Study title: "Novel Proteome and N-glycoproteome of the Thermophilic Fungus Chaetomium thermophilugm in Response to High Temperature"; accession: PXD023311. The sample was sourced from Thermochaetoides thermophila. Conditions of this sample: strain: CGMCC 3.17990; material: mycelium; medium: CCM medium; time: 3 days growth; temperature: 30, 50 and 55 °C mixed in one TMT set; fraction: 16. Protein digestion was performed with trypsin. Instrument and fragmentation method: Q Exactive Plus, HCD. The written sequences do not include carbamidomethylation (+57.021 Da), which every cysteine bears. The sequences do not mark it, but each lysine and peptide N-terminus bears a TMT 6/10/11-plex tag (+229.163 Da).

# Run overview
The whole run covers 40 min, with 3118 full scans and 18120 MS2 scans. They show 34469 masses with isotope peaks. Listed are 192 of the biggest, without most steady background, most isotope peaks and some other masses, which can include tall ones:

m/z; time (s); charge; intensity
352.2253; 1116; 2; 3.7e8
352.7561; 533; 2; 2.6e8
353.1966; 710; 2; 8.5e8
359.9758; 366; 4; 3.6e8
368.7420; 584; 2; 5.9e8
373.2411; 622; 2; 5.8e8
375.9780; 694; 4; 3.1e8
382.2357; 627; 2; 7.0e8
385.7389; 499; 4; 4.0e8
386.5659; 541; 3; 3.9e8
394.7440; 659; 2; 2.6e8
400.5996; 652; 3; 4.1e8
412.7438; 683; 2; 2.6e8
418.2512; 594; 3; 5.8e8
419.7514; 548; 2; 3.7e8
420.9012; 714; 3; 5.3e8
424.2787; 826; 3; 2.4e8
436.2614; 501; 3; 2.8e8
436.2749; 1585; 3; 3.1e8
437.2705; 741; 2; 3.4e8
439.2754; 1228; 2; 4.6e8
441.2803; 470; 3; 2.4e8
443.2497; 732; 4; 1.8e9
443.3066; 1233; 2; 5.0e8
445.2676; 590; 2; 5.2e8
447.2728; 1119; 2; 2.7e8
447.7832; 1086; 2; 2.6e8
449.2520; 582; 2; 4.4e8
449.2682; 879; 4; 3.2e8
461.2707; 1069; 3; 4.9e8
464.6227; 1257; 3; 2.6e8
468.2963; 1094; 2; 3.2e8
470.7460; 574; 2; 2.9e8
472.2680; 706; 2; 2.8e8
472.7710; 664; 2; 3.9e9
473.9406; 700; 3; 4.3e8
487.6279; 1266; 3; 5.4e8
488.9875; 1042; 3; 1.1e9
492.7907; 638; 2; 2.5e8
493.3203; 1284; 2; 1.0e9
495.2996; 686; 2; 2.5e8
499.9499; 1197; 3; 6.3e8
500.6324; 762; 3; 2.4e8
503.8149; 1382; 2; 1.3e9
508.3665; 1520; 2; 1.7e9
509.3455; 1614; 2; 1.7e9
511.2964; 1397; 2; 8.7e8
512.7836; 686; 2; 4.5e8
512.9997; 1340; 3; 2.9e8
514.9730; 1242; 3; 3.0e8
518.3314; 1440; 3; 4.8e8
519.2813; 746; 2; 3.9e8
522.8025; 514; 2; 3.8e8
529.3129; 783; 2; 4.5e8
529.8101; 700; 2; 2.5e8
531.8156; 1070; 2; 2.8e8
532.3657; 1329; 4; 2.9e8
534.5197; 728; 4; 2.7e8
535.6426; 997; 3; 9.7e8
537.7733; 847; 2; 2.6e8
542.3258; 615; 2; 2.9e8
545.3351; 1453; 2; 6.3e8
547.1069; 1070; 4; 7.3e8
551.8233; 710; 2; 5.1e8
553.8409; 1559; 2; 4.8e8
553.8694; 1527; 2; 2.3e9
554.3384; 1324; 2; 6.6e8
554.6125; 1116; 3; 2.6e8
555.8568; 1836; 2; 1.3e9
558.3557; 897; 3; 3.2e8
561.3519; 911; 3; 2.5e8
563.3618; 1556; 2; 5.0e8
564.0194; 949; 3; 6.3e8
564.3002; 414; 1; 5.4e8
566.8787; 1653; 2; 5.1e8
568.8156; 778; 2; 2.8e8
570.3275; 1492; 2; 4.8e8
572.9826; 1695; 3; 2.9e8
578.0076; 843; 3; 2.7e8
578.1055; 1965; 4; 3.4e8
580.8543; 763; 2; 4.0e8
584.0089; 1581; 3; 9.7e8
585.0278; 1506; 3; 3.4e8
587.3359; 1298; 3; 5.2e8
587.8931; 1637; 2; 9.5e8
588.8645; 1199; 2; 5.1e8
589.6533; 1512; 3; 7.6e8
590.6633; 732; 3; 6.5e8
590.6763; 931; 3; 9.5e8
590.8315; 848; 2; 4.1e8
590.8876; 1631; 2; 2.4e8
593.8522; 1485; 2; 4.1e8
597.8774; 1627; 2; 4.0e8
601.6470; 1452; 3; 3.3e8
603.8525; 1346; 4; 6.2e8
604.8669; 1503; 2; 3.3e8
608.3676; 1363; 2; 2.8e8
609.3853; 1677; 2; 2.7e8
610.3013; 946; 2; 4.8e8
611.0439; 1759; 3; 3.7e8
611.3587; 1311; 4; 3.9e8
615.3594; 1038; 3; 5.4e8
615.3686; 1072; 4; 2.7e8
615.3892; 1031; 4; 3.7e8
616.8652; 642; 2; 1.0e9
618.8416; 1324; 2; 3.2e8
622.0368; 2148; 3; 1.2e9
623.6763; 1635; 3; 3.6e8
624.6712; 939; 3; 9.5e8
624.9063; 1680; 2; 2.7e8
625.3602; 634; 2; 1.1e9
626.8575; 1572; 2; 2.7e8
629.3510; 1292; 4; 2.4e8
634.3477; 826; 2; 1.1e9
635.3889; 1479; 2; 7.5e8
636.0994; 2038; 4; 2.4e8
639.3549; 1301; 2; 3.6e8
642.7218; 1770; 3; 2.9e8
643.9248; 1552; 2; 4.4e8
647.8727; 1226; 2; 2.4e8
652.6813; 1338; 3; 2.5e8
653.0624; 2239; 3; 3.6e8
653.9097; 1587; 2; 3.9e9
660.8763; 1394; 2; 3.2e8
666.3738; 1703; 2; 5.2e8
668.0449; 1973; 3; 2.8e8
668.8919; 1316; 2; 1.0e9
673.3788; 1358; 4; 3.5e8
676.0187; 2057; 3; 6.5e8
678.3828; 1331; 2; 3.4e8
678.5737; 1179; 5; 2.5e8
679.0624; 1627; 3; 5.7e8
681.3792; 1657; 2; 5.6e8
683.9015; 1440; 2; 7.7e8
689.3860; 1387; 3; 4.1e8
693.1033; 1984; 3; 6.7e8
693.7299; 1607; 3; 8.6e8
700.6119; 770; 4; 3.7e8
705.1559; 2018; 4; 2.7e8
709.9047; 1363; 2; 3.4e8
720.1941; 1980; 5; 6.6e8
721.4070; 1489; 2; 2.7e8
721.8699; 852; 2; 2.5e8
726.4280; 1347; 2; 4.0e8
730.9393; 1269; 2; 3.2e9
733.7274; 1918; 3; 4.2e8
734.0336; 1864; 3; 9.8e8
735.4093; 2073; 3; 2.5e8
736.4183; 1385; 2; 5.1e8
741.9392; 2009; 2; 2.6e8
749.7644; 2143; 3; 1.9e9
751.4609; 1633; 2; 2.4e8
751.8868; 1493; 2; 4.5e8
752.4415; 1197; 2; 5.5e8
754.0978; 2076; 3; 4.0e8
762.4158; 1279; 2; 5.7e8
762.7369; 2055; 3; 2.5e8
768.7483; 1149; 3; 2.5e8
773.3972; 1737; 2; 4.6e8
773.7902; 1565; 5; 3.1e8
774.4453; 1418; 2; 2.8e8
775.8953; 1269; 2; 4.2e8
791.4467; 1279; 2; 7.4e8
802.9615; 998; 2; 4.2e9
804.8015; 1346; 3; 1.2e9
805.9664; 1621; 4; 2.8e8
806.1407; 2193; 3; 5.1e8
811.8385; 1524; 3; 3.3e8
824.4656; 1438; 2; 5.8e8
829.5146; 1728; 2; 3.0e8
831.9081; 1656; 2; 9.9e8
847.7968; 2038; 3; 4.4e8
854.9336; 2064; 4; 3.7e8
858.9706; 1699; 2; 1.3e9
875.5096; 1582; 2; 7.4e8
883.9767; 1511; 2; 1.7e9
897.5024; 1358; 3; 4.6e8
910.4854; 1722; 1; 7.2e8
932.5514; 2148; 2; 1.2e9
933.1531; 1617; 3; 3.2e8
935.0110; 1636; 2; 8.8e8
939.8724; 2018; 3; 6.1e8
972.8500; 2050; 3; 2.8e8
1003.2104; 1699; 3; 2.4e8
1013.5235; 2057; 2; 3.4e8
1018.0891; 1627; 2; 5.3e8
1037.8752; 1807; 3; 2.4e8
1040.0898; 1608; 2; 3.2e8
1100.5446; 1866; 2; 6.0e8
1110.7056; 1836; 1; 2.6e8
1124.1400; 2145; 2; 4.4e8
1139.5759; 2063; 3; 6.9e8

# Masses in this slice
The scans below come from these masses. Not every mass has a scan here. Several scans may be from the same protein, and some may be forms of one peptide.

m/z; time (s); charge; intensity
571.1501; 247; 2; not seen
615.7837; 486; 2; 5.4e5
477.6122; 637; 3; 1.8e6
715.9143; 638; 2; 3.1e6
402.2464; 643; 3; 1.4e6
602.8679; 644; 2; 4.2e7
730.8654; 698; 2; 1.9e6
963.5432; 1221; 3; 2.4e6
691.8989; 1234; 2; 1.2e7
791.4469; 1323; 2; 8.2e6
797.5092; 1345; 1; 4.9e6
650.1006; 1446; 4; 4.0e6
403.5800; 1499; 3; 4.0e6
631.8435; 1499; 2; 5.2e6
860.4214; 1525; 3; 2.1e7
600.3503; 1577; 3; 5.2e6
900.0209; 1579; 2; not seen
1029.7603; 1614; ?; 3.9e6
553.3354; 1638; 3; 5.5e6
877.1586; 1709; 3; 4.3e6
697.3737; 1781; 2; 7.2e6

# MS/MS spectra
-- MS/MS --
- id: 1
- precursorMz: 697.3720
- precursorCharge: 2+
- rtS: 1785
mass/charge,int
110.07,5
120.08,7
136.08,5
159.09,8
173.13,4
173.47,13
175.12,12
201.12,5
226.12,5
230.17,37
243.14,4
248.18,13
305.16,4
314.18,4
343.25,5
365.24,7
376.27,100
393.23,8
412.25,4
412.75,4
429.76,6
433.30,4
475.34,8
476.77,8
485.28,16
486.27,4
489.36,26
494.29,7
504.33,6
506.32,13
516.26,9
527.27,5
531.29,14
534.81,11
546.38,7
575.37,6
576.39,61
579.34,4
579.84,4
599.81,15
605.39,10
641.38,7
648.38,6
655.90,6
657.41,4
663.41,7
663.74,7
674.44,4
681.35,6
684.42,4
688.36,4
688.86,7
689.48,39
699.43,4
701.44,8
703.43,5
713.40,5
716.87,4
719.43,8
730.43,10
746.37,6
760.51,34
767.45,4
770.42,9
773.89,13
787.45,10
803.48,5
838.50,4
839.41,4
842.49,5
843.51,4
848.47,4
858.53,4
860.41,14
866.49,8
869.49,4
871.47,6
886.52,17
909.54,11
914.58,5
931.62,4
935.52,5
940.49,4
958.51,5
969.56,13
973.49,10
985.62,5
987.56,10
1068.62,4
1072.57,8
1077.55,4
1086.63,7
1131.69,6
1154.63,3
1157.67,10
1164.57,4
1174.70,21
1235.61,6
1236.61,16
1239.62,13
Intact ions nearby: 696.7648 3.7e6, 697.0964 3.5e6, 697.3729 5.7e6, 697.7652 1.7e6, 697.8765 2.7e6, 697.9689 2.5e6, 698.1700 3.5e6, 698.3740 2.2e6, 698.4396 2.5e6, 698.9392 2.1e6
Ion assignments: 175.12 [y1+ +R] | 648.38 [y5+] | 1077.55 [y8+ +NWE] | 746.37 [b4+] | 860.41 [b5+ +N] | 973.49 [b6+ +L] | 1072.57 [b7+ +V] | 305.16 [y2-NH3+] | 688.36 [parent-H2O++] | 688.86 [parent-NH3++] | 120.08 [imm F] | 159.09 [imm W] | 230.17 [cleaved tag]
Ranked matches:
#1 SNWENLVFR (very likely, 90%)
Protein: Putative chromatin binding protein (CTHT_0070100, G0SHI1, Chaetomium thermophilum)
Probably mixed in: LDLQGDSLTLEQAVK/3 at m/z 696.74, with 376.27 [y1+] | 475.34 [y2+] | 546.38 [y3+] | 674.44 [y4+] | 699.43 [b4+] | 803.48 [y5+] | 871.47 [b6+] | 958.51 [b7+]

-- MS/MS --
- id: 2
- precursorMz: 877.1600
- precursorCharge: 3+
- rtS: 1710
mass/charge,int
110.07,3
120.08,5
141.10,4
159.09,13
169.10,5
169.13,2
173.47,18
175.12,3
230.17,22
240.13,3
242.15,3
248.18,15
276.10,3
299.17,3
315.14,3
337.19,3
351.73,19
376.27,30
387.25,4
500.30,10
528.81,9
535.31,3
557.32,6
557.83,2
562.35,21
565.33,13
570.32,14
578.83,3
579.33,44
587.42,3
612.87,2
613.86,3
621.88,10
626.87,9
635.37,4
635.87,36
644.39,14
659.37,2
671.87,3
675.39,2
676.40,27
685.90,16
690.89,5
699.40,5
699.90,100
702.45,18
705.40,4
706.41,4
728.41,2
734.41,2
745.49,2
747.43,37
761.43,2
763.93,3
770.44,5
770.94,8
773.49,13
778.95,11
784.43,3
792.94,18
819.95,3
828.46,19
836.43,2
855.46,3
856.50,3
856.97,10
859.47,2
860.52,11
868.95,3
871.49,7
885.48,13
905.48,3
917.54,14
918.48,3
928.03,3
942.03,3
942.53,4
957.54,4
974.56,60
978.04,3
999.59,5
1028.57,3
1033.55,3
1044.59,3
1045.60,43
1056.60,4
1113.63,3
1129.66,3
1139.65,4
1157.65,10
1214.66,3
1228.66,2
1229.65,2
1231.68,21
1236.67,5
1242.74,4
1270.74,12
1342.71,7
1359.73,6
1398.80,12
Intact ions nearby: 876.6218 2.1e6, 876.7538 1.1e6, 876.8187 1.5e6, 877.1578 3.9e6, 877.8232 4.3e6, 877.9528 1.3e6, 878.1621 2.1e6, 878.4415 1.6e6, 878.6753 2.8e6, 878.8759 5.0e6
Ion assignments: 376.27 [y1+ +K] | 562.35 [y2+ +W] | 676.40 [y3+ +N] | 747.43 [y4+ +A] | 860.52 [y5+ +L] | 917.54 [y6+ +G] | 974.56 [y7+ +G] | 1045.60 [y8+ +A] | 1231.68 [y9+ +W] | 1359.73 [y10+ +Q] | 587.42 [b1+ +K] | 702.45 [b2+ +D] | 351.73 [b2++] | 773.49 [b3+ +A] | 387.25 [b3++] | 999.59 [b5+ +PE] | 500.30 [b5++] | 1056.60 [b6+ +G] | 528.81 [b6++] | 1157.65 [b7+ +T] | 579.33 [b7++] | 1270.74 [b8+ +I] | 635.87 [b8++] | 1398.80 [b9+ +Q] | 699.90 [b9++] | 792.94 [b10++ +W] | 828.46 [b11++ +A] | 856.97 [b12++ +G] | 885.48 [b13++ +G] | 942.03 [b14++ +L] | 659.37 [y3-NH3+] | 957.54 [y7-NH3+] | 1028.57 [y8-NH3+] | 1214.66 [y9-NH3+] | 1342.71 [y10-NH3+] | 1139.65 [b7-H2O+] | 570.32 [b7-H2O++] | 626.87 [b8-H2O++] | 690.89 [b9-H2O++] | 784.43 [b10-NH3++] | 819.95 [b11-NH3++] | 745.49 [a3+] | 1129.66 [a7+] | 1242.74 [a8+] | 871.49 [parent-NH3+++] | 141.10 [AP-CO internal] | 169.10 [AP internal] | 242.15 [IQ internal] | 299.17 [LAN internal] | 315.14 [QW internal] | 159.09 [imm W] | 230.17 [cleaved tag] | 942.53 [b14++ 13C]
Ranked matches:
#1 KDAPEGTIQWAGGLANWK (near certain, 99%)
Protein: Crh-like protein (CTHT_0040700, G0SA20, Chaetomium thermophilum)

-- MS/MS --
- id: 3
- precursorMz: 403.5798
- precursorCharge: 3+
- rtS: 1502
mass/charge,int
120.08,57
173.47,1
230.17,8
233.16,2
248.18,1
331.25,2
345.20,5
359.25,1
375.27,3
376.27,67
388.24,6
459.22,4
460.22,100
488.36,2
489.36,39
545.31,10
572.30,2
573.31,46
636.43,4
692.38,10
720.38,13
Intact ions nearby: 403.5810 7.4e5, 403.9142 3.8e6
Ion assignments: no ion series assigned
Ranked matches: none found

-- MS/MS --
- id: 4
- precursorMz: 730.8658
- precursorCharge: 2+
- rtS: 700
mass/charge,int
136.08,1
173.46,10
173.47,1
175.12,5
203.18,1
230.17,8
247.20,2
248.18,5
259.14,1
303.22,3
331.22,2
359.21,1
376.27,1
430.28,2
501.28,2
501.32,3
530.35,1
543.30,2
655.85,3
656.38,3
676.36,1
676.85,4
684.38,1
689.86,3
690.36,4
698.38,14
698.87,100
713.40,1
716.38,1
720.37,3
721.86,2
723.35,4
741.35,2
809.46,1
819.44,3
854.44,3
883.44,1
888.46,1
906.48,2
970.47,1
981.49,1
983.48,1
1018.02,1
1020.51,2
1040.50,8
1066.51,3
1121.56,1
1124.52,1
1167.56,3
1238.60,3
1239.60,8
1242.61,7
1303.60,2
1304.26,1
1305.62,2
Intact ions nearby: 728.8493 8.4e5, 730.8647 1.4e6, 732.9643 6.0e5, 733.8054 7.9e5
Ion assignments: 175.12 [y1+ +R] | 741.35 [y6+] | 854.44 [y7+ +I] | 983.48 [y8+ +E] | 331.22 [b1+ +T] | 883.44 [b5+] | 970.47 [b6+ +S] | 259.14 [y2-NH3+] | 543.30 [b3-CH4SO+] | 656.38 [b4-CH4SO+] | 819.44 [b5-CH4SO+] | 906.48 [b6-CH4SO+] | 1020.51 [b7-CH4SO+] | 1066.51 [b7-H2O+] | 1121.56 [b8-CH4SO+] | 1167.56 [b8-H2O+] | 303.22 [a1+] | 698.87 [parent-CH4SO++] | 721.86 [parent-H2O++] | 136.08 [imm Y] | 230.17 [cleaved tag]
Ranked matches:
#1 TM[Oxidation]EIYSNTTR (very likely, 90%)
Protein: Arginine biosynthesis bifunctional protein ArgJ, mitochondrial (CTHT_0066530, G0SGJ3, Chaetomium thermophilum)

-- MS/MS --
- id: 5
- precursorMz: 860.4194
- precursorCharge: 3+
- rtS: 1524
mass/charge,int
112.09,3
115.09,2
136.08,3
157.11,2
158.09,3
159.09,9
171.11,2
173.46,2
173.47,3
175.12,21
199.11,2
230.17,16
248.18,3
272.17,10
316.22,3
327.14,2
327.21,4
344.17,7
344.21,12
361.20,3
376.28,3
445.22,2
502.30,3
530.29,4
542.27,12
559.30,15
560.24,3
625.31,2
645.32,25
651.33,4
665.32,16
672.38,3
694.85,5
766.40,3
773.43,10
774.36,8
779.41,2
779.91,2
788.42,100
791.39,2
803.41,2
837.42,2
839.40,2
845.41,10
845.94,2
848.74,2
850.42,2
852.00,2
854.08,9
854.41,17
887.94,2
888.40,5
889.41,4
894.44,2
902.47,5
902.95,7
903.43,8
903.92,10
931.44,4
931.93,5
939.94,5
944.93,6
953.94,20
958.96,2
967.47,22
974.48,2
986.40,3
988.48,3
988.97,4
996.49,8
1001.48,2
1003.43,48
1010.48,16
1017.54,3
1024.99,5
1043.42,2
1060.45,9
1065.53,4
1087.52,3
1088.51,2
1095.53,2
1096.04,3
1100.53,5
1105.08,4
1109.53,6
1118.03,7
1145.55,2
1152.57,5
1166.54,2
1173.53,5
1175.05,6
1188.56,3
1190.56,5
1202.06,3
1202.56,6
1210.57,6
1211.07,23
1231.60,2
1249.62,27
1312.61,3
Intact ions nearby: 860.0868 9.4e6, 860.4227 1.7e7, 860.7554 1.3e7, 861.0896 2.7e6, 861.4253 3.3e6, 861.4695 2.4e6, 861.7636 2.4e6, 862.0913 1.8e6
Ion assignments: 175.12 [y1+ +R] | 361.20 [y2+ +W] | 559.30 [y4+ +PT] | 672.38 [y5+ +I] | 773.43 [y6+ +T] | 902.47 [y7+ +E] | 1065.53 [y8+ +Y] | 1152.57 [y9+ +S] | 1249.62 [y10+ +P] | 625.31 [y10++] | 788.42 [y13++ +GLR] | 845.94 [y14++ +D] | 902.95 [y15++ +N] | 967.47 [y16++ +E] | 1024.99 [y17++ +D] | 1118.03 [y18++ +W] | 344.21 [b1+ +N] | 530.29 [b2+ +W] | 645.32 [b3+ +D] | 774.36 [b4+ +E] | 888.40 [b5+ +N] | 1003.43 [b6+ +D] | 1060.45 [b7+ +G] | 1173.53 [b8+ +L] | 665.32 [b9++ +R] | 953.94 [b14++] | 1010.48 [b15++ +I] | 1109.53 [b17++ +PT] | 1202.56 [b18++ +W] | 157.11 [y1-H2O+] | 158.09 [y1-NH3+] | 344.17 [y2-NH3+] | 445.22 [y3-NH3+] | 542.27 [y4-NH3+] | 1231.60 [y10-H2O+] | 694.85 [y11-NH3++] | 779.41 [y13-H2O++] | 837.42 [y14-NH3++] | 894.44 [y15-NH3++] | 958.96 [y16-NH3++] | 986.40 [b6-NH3+] | 1043.42 [b7-NH3+] | 1312.61 [b9-NH3+] | 944.93 [b14-H2O++] | 1001.48 [b15-H2O++] | 1100.53 [b17-H2O++] | 316.22 [a1+] | 502.30 [a2+] | 854.08 [parent-H2O+++] | 854.41 [parent-NH3+++] | 171.11 [GL internal] | 199.11 [PT internal] | 327.21 [GLR internal] | 112.09 [imm R-NH3] | 136.08 [imm Y] | 159.09 [imm W] | 230.17 [cleaved tag] | 779.91 [y13-H2O++ 13C]
Ranked matches:
#1 NWDENDGLRPSYETIPTWR selected as M+1 (near certain, 99%)
Protein: LsmAD domain-containing protein (CTHT_0015730, G0S224, Chaetomium thermophilum)

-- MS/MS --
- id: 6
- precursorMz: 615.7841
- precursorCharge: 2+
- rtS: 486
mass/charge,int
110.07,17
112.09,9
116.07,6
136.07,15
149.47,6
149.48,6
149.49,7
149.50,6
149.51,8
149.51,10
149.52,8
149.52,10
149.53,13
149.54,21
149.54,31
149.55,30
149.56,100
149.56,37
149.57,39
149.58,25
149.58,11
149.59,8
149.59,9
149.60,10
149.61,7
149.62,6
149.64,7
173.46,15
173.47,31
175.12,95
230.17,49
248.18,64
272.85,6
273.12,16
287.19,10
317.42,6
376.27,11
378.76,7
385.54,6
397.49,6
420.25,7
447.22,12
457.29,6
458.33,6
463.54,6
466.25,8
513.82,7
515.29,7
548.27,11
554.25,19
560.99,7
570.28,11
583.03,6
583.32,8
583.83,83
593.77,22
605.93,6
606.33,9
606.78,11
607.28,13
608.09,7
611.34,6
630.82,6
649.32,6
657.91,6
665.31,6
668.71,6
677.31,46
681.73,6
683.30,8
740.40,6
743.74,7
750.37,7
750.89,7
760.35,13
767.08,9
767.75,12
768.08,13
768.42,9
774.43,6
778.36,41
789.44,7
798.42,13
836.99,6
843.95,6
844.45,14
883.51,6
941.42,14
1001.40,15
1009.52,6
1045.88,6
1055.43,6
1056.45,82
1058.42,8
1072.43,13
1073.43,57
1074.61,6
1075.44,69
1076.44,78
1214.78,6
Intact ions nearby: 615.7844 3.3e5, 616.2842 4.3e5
Ion assignments: 175.12 [y1+ +R] | 554.25 [y4+ +TYD] | 683.30 [y5+ +E] | 287.19 [b1+ +G] | 447.22 [b2+ +C] | 548.27 [b3+ +T] | 677.31 [b4+ +E] | 778.36 [b5+ +T] | 941.42 [b6+ +Y] | 1056.45 [b7+ +D] | 273.12 [y2-NH3+] | 760.35 [b5-H2O+] | 750.37 [a5+] | 606.78 [parent-H2O++] | 112.09 [imm R-NH3] | 136.07 [imm Y] | 230.17 [cleaved tag] | 607.28 [parent-H2O++ 13C]
Ranked matches:
#1 GCTETYDR (near certain, 99%)
Protein: Crh-like protein (CTHT_0040700, G0SA20, Chaetomium thermophilum)

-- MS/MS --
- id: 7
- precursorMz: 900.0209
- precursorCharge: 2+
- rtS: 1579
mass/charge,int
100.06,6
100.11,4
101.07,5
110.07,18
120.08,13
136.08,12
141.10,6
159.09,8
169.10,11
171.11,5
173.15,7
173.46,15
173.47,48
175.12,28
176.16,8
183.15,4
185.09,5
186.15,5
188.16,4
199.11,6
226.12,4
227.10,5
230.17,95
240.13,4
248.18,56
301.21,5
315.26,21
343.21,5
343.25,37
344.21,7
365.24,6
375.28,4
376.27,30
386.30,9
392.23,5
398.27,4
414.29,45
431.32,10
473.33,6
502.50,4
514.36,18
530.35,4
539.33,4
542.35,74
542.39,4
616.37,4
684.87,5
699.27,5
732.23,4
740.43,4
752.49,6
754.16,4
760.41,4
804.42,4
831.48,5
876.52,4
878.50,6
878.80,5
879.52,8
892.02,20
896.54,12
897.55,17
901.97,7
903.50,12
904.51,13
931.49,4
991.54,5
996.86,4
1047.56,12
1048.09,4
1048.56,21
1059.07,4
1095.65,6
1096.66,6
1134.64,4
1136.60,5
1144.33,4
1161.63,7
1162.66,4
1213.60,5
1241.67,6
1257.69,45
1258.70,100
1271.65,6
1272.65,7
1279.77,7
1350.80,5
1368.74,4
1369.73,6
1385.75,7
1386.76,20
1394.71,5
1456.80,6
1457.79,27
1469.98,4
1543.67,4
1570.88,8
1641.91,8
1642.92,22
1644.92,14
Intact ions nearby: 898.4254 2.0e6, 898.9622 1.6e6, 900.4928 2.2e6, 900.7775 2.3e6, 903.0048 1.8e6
Ion assignments: 175.12 [y1+ +R] | 903.50 [y8+] | 1047.56 [y10+ +GS] | 1257.69 [y12+ +PL] | 1385.75 [y13+ +Q] | 1456.80 [y14+ +A] | 343.25 [b1+ +L] | 414.29 [b2+ +A] | 542.35 [b3+ +Q] | 752.49 [b5+ +PL] | 896.54 [b7+ +GS] | 1368.74 [y13-NH3+] | 879.52 [b7-NH3+] | 315.26 [a1+] | 386.30 [a2+] | 514.36 [a3+] | 101.07 [imm Q] | 120.08 [imm F] | 230.17 [cleaved tag] | 904.51 [y8+ 13C] | 1369.73 [y13-NH3+ 13C]
Ranked matches:
#1 LAQPLGSPTLAAQFR (very likely, 90%)
Protein: Glycosyltransferase family 32 protein (CTHT_0036390, G0S7C8, Chaetomium thermophilum)

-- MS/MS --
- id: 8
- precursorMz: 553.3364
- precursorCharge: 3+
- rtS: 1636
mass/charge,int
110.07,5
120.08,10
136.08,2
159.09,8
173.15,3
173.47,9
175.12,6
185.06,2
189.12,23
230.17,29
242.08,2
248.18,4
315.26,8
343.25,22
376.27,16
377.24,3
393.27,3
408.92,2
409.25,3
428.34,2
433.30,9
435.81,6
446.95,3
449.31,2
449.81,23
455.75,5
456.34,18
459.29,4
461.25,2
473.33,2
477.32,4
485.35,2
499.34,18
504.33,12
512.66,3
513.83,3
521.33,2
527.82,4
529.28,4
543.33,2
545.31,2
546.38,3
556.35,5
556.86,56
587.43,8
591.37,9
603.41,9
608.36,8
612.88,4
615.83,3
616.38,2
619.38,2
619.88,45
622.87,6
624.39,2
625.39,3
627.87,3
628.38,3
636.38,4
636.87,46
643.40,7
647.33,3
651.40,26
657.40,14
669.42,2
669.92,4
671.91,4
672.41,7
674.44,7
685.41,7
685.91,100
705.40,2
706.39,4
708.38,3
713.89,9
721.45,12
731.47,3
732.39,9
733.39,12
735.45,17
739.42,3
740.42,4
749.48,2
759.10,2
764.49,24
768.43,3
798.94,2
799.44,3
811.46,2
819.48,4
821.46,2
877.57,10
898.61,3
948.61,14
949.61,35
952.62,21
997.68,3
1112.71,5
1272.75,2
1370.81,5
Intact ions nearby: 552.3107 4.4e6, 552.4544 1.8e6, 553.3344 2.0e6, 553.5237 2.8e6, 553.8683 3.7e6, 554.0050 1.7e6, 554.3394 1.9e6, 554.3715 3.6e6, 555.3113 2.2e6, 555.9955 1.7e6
Ion assignments: no ion series assigned
Ranked matches: no peptide assigned

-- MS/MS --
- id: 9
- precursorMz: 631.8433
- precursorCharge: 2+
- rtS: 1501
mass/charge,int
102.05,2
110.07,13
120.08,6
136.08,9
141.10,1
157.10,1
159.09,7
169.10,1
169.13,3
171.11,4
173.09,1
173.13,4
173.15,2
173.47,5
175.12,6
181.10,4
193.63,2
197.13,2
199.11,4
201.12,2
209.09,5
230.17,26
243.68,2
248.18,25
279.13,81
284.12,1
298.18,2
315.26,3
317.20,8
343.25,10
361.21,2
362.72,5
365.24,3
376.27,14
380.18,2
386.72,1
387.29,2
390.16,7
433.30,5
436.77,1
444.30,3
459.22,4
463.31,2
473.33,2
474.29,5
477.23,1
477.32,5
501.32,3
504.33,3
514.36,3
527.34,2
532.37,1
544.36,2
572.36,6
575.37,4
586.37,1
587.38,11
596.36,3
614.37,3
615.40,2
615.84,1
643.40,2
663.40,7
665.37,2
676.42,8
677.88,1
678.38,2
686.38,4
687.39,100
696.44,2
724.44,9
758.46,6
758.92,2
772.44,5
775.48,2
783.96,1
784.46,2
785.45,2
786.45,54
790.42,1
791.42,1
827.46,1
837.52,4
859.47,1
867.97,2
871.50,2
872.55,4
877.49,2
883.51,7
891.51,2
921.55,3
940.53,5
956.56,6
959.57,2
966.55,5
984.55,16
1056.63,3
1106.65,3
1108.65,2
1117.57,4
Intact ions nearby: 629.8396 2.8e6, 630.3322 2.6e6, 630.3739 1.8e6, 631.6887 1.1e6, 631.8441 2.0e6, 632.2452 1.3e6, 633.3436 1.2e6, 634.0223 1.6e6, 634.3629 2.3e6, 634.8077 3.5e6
Ion assignments: 279.13 [y2+ +PY] | 380.18 [y3+ +T] | 477.23 [y4+ +P] | 343.25 [b1+ +I] | 444.30 [b2+ +T] | 501.32 [b3+ +G] | 572.36 [b4+ +A] | 687.39 [b5+ +D] | 786.45 [b6+ +V] | 883.51 [b7+ +P] | 984.55 [b8+ +T] | 459.22 [y4-H2O+] | 966.55 [b8-H2O+] | 315.26 [a1+] | 473.33 [a3+] | 544.36 [a4+] | 758.46 [a6+] | 956.56 [a8+] | 169.13 [VP-CO internal] | 171.11 [PT-CO internal] | 181.10 [PT-H2O internal] | 197.13 [VP internal] | 199.11 [PT internal] | 298.18 [VPT internal] | 136.08 [imm Y] | 230.17 [cleaved tag]
Ranked matches:
#1 ITGADVPTPY (near certain, 99%)
Protein: Pyruvate dehydrogenase E1 component subunit beta, mitochondrial (CTHT_0006350, G0RYE0, Chaetomium thermophilum)

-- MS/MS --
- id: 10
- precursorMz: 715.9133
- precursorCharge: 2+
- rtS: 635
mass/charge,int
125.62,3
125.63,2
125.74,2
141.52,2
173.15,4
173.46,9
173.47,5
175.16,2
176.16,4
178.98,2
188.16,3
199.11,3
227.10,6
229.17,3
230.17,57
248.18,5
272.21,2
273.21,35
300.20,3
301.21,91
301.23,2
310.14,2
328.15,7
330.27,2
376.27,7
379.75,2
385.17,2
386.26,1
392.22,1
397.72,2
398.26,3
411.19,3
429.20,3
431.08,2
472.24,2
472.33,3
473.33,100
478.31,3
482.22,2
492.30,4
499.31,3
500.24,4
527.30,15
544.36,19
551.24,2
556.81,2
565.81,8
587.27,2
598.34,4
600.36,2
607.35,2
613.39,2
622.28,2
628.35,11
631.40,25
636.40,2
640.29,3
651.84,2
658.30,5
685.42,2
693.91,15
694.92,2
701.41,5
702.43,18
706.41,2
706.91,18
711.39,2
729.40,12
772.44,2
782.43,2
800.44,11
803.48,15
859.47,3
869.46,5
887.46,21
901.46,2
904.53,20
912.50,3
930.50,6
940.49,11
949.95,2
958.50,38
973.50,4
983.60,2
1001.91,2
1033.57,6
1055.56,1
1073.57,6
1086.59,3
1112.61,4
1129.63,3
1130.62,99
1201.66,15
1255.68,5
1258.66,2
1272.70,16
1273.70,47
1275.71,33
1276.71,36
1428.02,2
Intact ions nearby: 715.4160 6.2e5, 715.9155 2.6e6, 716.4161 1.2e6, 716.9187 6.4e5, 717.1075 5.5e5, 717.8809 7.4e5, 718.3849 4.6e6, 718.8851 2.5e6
Ion assignments: 376.27 [y1+ +K] | 473.33 [y2+ +P] | 544.36 [y3+ +A] | 631.40 [y4+ +S] | 702.43 [y5+ +A] | 803.48 [y6+ +T] | 904.53 [y7+ +T] | 1033.57 [y8+ +E] | 1130.62 [y9+ +P] | 565.81 [y9++] | 301.21 [b1+ +A] | 398.26 [b2+ +P] | 527.30 [b3+ +E] | 628.35 [b4+ +T] | 729.40 [b5+ +T] | 800.44 [b6+ +A] | 887.46 [b7+ +S] | 958.50 [b8+ +A] | 1055.56 [b9+ +P] | 613.39 [y4-H2O+] | 1112.61 [y9-H2O+] | 556.81 [y9-H2O++] | 711.39 [b5-H2O+] | 782.43 [b6-H2O+] | 869.46 [b7-H2O+] | 940.49 [b8-H2O+] | 273.21 [a1+] | 499.31 [a3+] | 600.36 [a4+] | 772.44 [a6+] | 859.47 [a7+] | 930.50 [a8+] | 706.91 [parent-H2O++] | 199.11 [PE-CO internal] | 227.10 [PE internal] | 310.14 [PET-H2O internal] | 328.15 [PET internal] | 429.20 [PETT internal] | 500.24 [PETTA internal] | 587.27 [PETTAS internal] | 230.17 [cleaved tag]
Ranked matches:
#1 APETTASAPK (near certain, 99%)
Protein: LsmAD domain-containing protein (CTHT_0015730, G0S224, Chaetomium thermophilum)

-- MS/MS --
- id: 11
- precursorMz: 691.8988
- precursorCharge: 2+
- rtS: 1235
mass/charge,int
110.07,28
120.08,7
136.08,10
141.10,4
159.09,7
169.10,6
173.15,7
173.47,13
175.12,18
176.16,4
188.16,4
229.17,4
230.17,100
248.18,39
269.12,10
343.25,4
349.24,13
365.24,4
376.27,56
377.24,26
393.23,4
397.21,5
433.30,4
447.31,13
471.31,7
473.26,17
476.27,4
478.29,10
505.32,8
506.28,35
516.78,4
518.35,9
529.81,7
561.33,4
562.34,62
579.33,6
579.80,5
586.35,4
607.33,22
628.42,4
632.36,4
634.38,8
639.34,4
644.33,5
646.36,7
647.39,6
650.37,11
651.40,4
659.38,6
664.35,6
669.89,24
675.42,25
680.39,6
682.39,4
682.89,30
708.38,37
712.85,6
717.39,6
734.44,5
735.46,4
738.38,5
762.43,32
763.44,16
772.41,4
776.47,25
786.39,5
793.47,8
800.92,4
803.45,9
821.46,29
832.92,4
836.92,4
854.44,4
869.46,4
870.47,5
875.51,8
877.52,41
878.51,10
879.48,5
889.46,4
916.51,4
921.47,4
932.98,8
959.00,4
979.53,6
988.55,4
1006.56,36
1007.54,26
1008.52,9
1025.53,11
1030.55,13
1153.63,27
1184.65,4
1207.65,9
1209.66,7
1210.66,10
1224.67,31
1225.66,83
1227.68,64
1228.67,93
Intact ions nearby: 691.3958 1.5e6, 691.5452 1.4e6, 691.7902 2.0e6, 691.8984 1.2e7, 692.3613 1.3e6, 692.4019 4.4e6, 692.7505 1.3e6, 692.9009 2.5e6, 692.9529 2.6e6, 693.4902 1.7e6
Ion assignments: 376.27 [y1+ +K] | 505.32 [y2+ +E] | 562.34 [y3+ +G] | 675.42 [y4+ +I] | 776.47 [y5+ +T] | 877.52 [y6+ +T] | 1006.56 [y7+ +E] | 377.24 [b1+ +F] | 506.28 [b2+ +E] | 607.33 [b3+ +T] | 708.38 [b4+ +T] | 821.46 [b5+ +I] | 988.55 [y7-H2O+] | 803.45 [b5-H2O+] | 349.24 [a1+] | 478.29 [a2+] | 579.33 [a3+] | 680.39 [a4+] | 793.47 [a5+] | 682.89 [parent-H2O++] | 120.08 [imm F] | 230.17 [cleaved tag]
Ranked matches:
#1 FETTIGEK (near certain, 99%)
Protein: Swiss Army Knife RNA repair protein HAD domain-containing protein (CTHT_0048850, G0SB46, Chaetomium thermophilum)

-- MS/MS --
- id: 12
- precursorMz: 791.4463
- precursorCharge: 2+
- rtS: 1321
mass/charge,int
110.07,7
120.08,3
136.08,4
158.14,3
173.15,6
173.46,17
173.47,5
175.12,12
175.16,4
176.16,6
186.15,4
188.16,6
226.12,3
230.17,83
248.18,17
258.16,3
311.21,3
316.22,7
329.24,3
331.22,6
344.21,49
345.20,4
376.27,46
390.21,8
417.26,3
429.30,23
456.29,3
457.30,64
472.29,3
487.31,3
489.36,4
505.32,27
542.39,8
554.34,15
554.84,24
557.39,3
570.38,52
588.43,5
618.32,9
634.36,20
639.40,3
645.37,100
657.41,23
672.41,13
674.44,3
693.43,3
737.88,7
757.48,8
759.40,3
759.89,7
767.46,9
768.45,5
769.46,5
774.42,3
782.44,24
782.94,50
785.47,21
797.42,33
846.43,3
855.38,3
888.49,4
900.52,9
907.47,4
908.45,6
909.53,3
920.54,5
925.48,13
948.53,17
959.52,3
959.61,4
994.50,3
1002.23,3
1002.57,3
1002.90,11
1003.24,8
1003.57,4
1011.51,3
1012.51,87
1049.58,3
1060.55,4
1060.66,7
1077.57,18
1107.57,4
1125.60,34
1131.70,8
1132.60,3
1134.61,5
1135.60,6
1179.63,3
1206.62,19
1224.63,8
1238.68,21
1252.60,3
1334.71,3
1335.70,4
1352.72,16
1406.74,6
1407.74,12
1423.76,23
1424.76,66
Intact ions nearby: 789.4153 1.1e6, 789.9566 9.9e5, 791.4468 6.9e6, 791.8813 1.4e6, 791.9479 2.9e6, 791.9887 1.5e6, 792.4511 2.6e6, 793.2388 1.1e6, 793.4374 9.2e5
Ion assignments: 376.27 [y1+ +K] | 505.32 [y2+ +E] | 634.36 [y3+ +E] | 797.42 [y4+ +Y] | 925.48 [y5+ +Q] | 1012.51 [y6+ +S] | 1125.60 [y7+ +I] | 1238.68 [y8+ +L] | 344.21 [b1+ +N] | 457.30 [b2+ +L] | 570.38 [b3+ +I] | 657.41 [b4+ +S] | 785.47 [b5+ +Q] | 948.53 [b6+ +Y] | 1077.57 [b7+ +E] | 1206.62 [b8+ +E] | 487.31 [y2-H2O+] | 390.21 [y4-H2O++] | 907.47 [y5-H2O+] | 908.45 [y5-NH3+] | 994.50 [y6-H2O+] | 639.40 [b4-H2O+] | 767.46 [b5-H2O+] | 1060.55 [b7-NH3+] | 316.22 [a1+] | 429.30 [a2+] | 542.39 [a3+] | 757.48 [a5+] | 920.54 [a6+] | 1049.58 [a7+] | 782.44 [parent-H2O++] | 782.94 [parent-NH3++] | 136.08 [imm Y] | 230.17 [cleaved tag]
Ranked matches:
#1 NLISQYEEK (near certain, 99%)
Protein: GPI-anchored cell surface glycoprotein (CTHT_0026630, G0S6L4, Chaetomium thermophilum)

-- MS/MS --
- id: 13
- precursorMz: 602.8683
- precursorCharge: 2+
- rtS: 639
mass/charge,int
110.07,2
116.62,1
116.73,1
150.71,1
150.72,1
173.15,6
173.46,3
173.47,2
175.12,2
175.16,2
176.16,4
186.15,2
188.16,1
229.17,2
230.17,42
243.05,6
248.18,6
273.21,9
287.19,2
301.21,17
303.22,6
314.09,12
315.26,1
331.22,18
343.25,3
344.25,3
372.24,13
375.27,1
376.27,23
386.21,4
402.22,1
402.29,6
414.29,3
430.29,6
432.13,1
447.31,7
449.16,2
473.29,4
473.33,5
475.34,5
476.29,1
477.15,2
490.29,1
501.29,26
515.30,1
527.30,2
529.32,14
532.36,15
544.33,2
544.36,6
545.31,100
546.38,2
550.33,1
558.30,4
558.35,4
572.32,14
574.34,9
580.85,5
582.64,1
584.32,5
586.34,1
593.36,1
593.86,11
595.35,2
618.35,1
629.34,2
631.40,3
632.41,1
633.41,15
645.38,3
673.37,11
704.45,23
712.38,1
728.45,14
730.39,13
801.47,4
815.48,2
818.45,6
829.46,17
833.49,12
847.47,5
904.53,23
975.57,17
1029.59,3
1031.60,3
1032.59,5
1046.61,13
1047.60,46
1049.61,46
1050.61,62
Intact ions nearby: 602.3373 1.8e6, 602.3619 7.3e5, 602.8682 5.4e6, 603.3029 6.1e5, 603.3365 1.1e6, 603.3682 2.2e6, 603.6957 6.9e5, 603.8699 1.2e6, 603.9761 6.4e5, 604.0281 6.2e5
Ion assignments: 376.27 [y1+ +K] | 475.34 [y2+ +V] | 532.36 [y3+ +G] | 633.41 [y4+ +T] | 704.45 [y5+ +A] | 833.49 [y6+ +E] | 904.53 [y7+ +A] | 301.21 [b1+ +A] | 372.24 [b2+ +A] | 501.29 [b3+ +E] | 572.32 [b4+ +A] | 673.37 [b5+ +T] | 730.39 [b6+ +G] | 829.46 [b7+ +V] | 815.48 [y6-H2O+] | 712.38 [b6-H2O+] | 273.21 [a1+] | 344.25 [a2+] | 473.29 [a3+] | 544.33 [a4+] | 645.38 [a5+] | 801.47 [a7+] | 593.86 [parent-H2O++] | 230.17 [cleaved tag]
Ranked matches:
#1 AAEATGVK (near certain, 99%)
Protein: Pyruvate dehydrogenase E1 component subunit beta, mitochondrial (CTHT_0006350, G0RYE0, Chaetomium thermophilum)

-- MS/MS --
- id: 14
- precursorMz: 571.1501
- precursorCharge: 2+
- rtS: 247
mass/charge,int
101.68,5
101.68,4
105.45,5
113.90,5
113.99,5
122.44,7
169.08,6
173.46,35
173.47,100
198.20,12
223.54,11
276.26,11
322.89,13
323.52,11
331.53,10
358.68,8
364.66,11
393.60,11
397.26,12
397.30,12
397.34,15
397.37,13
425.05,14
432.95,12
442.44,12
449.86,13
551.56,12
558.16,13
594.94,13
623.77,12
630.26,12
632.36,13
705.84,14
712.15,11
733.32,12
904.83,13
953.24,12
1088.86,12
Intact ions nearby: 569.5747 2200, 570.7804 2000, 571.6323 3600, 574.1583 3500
Ion assignments: no ion series assigned
Ranked matches: unidentified

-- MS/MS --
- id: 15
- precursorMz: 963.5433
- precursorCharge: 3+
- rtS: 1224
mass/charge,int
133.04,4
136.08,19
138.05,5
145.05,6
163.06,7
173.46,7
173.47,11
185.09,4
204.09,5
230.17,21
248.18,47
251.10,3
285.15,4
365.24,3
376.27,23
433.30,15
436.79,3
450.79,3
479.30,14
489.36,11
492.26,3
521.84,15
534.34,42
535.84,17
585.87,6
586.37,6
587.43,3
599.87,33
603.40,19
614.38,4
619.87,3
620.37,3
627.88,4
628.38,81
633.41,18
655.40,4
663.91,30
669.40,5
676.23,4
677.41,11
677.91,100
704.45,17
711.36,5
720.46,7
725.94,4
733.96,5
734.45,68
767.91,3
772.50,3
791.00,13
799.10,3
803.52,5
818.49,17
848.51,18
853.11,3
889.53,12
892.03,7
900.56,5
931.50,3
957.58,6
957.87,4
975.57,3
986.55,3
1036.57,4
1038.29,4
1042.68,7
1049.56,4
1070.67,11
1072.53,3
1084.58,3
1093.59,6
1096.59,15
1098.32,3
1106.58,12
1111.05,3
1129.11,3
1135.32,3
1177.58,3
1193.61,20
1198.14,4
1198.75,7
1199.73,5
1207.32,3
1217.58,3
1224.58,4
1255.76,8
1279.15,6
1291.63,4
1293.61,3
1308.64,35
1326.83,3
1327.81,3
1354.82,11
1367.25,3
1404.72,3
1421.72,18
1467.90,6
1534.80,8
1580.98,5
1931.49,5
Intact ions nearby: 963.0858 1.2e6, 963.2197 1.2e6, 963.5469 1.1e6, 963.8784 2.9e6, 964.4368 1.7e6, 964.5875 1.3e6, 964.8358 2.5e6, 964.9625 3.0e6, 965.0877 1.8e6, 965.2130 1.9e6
Ion assignments: 376.27 [y1+ +K] | 433.30 [y2+ +G] | 534.34 [y3+ +T] | 633.41 [y4+ +V] | 704.45 [y5+ +A] | 818.49 [y6+ +N] | 889.53 [y7+ +A] | 1049.56 [y8+ +C] | 1106.58 [y9+ +G] | 1193.61 [y10+ +S] | 1308.64 [y11+ +N[Deamidated]] | 1421.72 [y12+ +I] | 711.36 [y12++] | 1534.80 [y13+ +I] | 767.91 [y13++] | 587.43 [b1+ +K] | 772.50 [b3+ +AN] | 900.56 [b4+ +Q] | 450.79 [b4++] | 957.58 [b5+ +G] | 479.30 [b5++] | 1070.67 [b6+ +I] | 535.84 [b6++] | 599.87 [b7++ +Q] | 1255.76 [b8+ +G] | 628.38 [b8++] | 1354.82 [b9+ +V] | 677.91 [b9++] | 1467.90 [b10+ +I] | 734.45 [b10++] | 1580.98 [b11+ +I] | 791.00 [b11++] | 848.51 [b12++ +N[Deamidated]] | 892.03 [b13++ +S] | 619.87 [b8-NH3++] | 669.40 [b9-NH3++] | 725.94 [b10-NH3++] | 1084.58 [b17-NH3++] | 1042.68 [a6+] | 1326.83 [a9+] | 957.87 [parent-NH3+++] | 285.15 [QGV internal] | 133.04 [imm C(cam)] | 230.17 [cleaved tag] | 620.37 [b8-NH3++ 13C]
Ranked matches:
#1 KANQGIQGVIIN[Deamidated]SGCANAVTGK (near certain, 99%)
Protein: Arginine biosynthesis bifunctional protein ArgJ, mitochondrial (CTHT_0066530, G0SGJ3, Chaetomium thermophilum)

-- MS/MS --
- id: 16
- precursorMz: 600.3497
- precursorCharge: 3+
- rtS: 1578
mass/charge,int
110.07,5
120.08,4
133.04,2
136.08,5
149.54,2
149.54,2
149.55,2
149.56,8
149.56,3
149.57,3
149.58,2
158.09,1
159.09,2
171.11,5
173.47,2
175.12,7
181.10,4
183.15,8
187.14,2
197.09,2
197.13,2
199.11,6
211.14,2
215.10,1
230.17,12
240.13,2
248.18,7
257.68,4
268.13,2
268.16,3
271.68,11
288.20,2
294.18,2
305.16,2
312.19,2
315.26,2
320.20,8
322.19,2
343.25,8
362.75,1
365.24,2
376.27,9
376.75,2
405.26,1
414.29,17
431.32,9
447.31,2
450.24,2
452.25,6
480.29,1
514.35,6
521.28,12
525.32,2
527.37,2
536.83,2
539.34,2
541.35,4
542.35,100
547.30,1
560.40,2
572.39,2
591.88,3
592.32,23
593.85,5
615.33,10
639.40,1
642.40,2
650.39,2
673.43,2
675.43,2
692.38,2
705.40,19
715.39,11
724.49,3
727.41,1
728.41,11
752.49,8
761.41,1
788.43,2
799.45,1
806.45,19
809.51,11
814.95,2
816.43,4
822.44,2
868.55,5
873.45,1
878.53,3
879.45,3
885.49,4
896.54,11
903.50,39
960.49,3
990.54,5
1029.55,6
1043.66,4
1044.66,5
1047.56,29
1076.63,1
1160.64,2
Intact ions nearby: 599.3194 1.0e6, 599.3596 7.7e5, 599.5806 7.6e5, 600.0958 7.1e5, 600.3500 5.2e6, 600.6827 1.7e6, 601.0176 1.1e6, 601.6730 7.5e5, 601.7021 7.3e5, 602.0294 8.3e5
Same neutral mass as scan 7, in a different charge state and at about the same time. Recurring here: scan 7's b1+, b2+, b3+, b5+, b7+, y1+, y8+ and y10+.
Ion assignments: 175.12 [y1+ +R] | 322.19 [y2+ +F] | 450.24 [y3+ +Q] | 521.28 [y4+ +A] | 592.32 [y5+ +A] | 705.40 [y6+ +L] | 806.45 [y7+ +T] | 903.50 [y8+ +P] | 452.25 [y8++] | 990.54 [y9+ +S] | 1047.56 [y10+ +G] | 1160.64 [y11+ +L] | 343.25 [b1+ +L] | 414.29 [b2+ +A] | 542.35 [b3+ +Q] | 639.40 [b4+ +P] | 752.49 [b5+ +L] | 809.51 [b6+ +G] | 896.54 [b7+ +S] | 158.09 [y1-NH3+] | 305.16 [y2-NH3+] | 788.43 [y7-H2O+] | 885.49 [y8-H2O+] | 1029.55 [y10-H2O+] | 525.32 [b3-NH3+] | 878.53 [b7-H2O+] | 1076.63 [b9-H2O+] | 315.26 [a1+] | 514.35 [a3+] | 724.49 [a5+] | 868.55 [a7+] | 171.11 [LG internal] | 181.10 [PT-H2O internal] | 183.15 [PL-CO internal] | 199.11 [PT internal] | 211.14 [PL internal] | 268.16 [PLG internal] | 294.18 [PTL-H2O internal] | 312.19 [PTL internal] | 120.08 [imm F] | 230.17 [cleaved tag]
Ranked matches:
#1 LAQPLGSPTLAAQFR (near certain, 99%)
Protein: Glycosyltransferase family 32 protein (CTHT_0036390, G0S7C8, Chaetomium thermophilum)

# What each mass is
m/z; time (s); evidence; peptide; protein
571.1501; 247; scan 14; no label; -
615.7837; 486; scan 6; GCTETYDR; Crh-like protein (G0SA20)
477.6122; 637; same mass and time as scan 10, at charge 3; APETTASAPK; LsmAD domain-containing protein (G0S224)
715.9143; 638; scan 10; APETTASAPK; LsmAD domain-containing protein (G0S224)
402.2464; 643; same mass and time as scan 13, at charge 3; AAEATGVK; CTHT_0006350
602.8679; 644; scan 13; AAEATGVK; CTHT_0006350
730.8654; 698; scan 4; TM[Oxidation]EIYSNTTR; Arginine biosynthesis bifunctional protein ArgJ, mitochondrial (G0SGJ3)
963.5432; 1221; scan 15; KANQGIQGVIIN[Deamidated]SGCANAVTGK; Arginine biosynthesis bifunctional protein ArgJ, mitochondrial (G0SGJ3)
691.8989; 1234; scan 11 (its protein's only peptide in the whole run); FETTIGEK; Swiss Army Knife RNA repair protein HAD domain-containing protein (G0SB46) (rests on one peptide)
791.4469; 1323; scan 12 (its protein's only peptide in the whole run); NLISQYEEK; GPI-anchored cell surface glycoprotein (G0S6L4) (rests on one peptide)
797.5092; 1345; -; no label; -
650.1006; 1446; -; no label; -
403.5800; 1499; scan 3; no label; -
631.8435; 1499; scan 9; ITGADVPTPY; CTHT_0006350
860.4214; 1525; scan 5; NWDENDGLRPSYETIPTWR selected as M+1; LsmAD domain-containing protein (G0S224)
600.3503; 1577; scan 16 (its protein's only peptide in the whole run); LAQPLGSPTLAAQFR; Glycosyltransferase family 32 protein (G0S7C8) (rests on one peptide)
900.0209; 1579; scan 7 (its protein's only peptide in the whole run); LAQPLGSPTLAAQFR; Glycosyltransferase family 32 protein (G0S7C8) (rests on one peptide)
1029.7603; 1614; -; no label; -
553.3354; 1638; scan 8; no label; -
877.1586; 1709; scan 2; KDAPEGTIQWAGGLANWK; Crh-like protein (G0SA20)
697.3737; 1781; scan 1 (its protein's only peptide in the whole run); SNWENLVFR; Putative chromatin binding protein (G0SHI1) (rests on one peptide)

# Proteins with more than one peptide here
- Scans 2 and 6: 2 peptides of Crh-like protein (CTHT_0040700, G0SA20, Chaetomium thermophilum). These scans cover residues 144-151 and 216-233 of its 383 residues.
- Scans 4 and 15: 2 peptides of Arginine biosynthesis bifunctional protein ArgJ, mitochondrial (CTHT_0066530, G0SGJ3, Chaetomium thermophilum). These scans cover residues 131-152 and 600-609 of its 803 residues.
- Scans 5 and 10: 2 peptides of LsmAD domain-containing protein (CTHT_0015730, G0S224, Chaetomium thermophilum). These scans cover residues 410-419 and 808-826 of its 1092 residues.
- Scans 9 and 13: 2 peptides of Pyruvate dehydrogenase E1 component subunit beta, mitochondrial (CTHT_0006350, G0RYE0, Chaetomium thermophilum). These scans cover residues 47-54 and 348-357 of its 382 residues.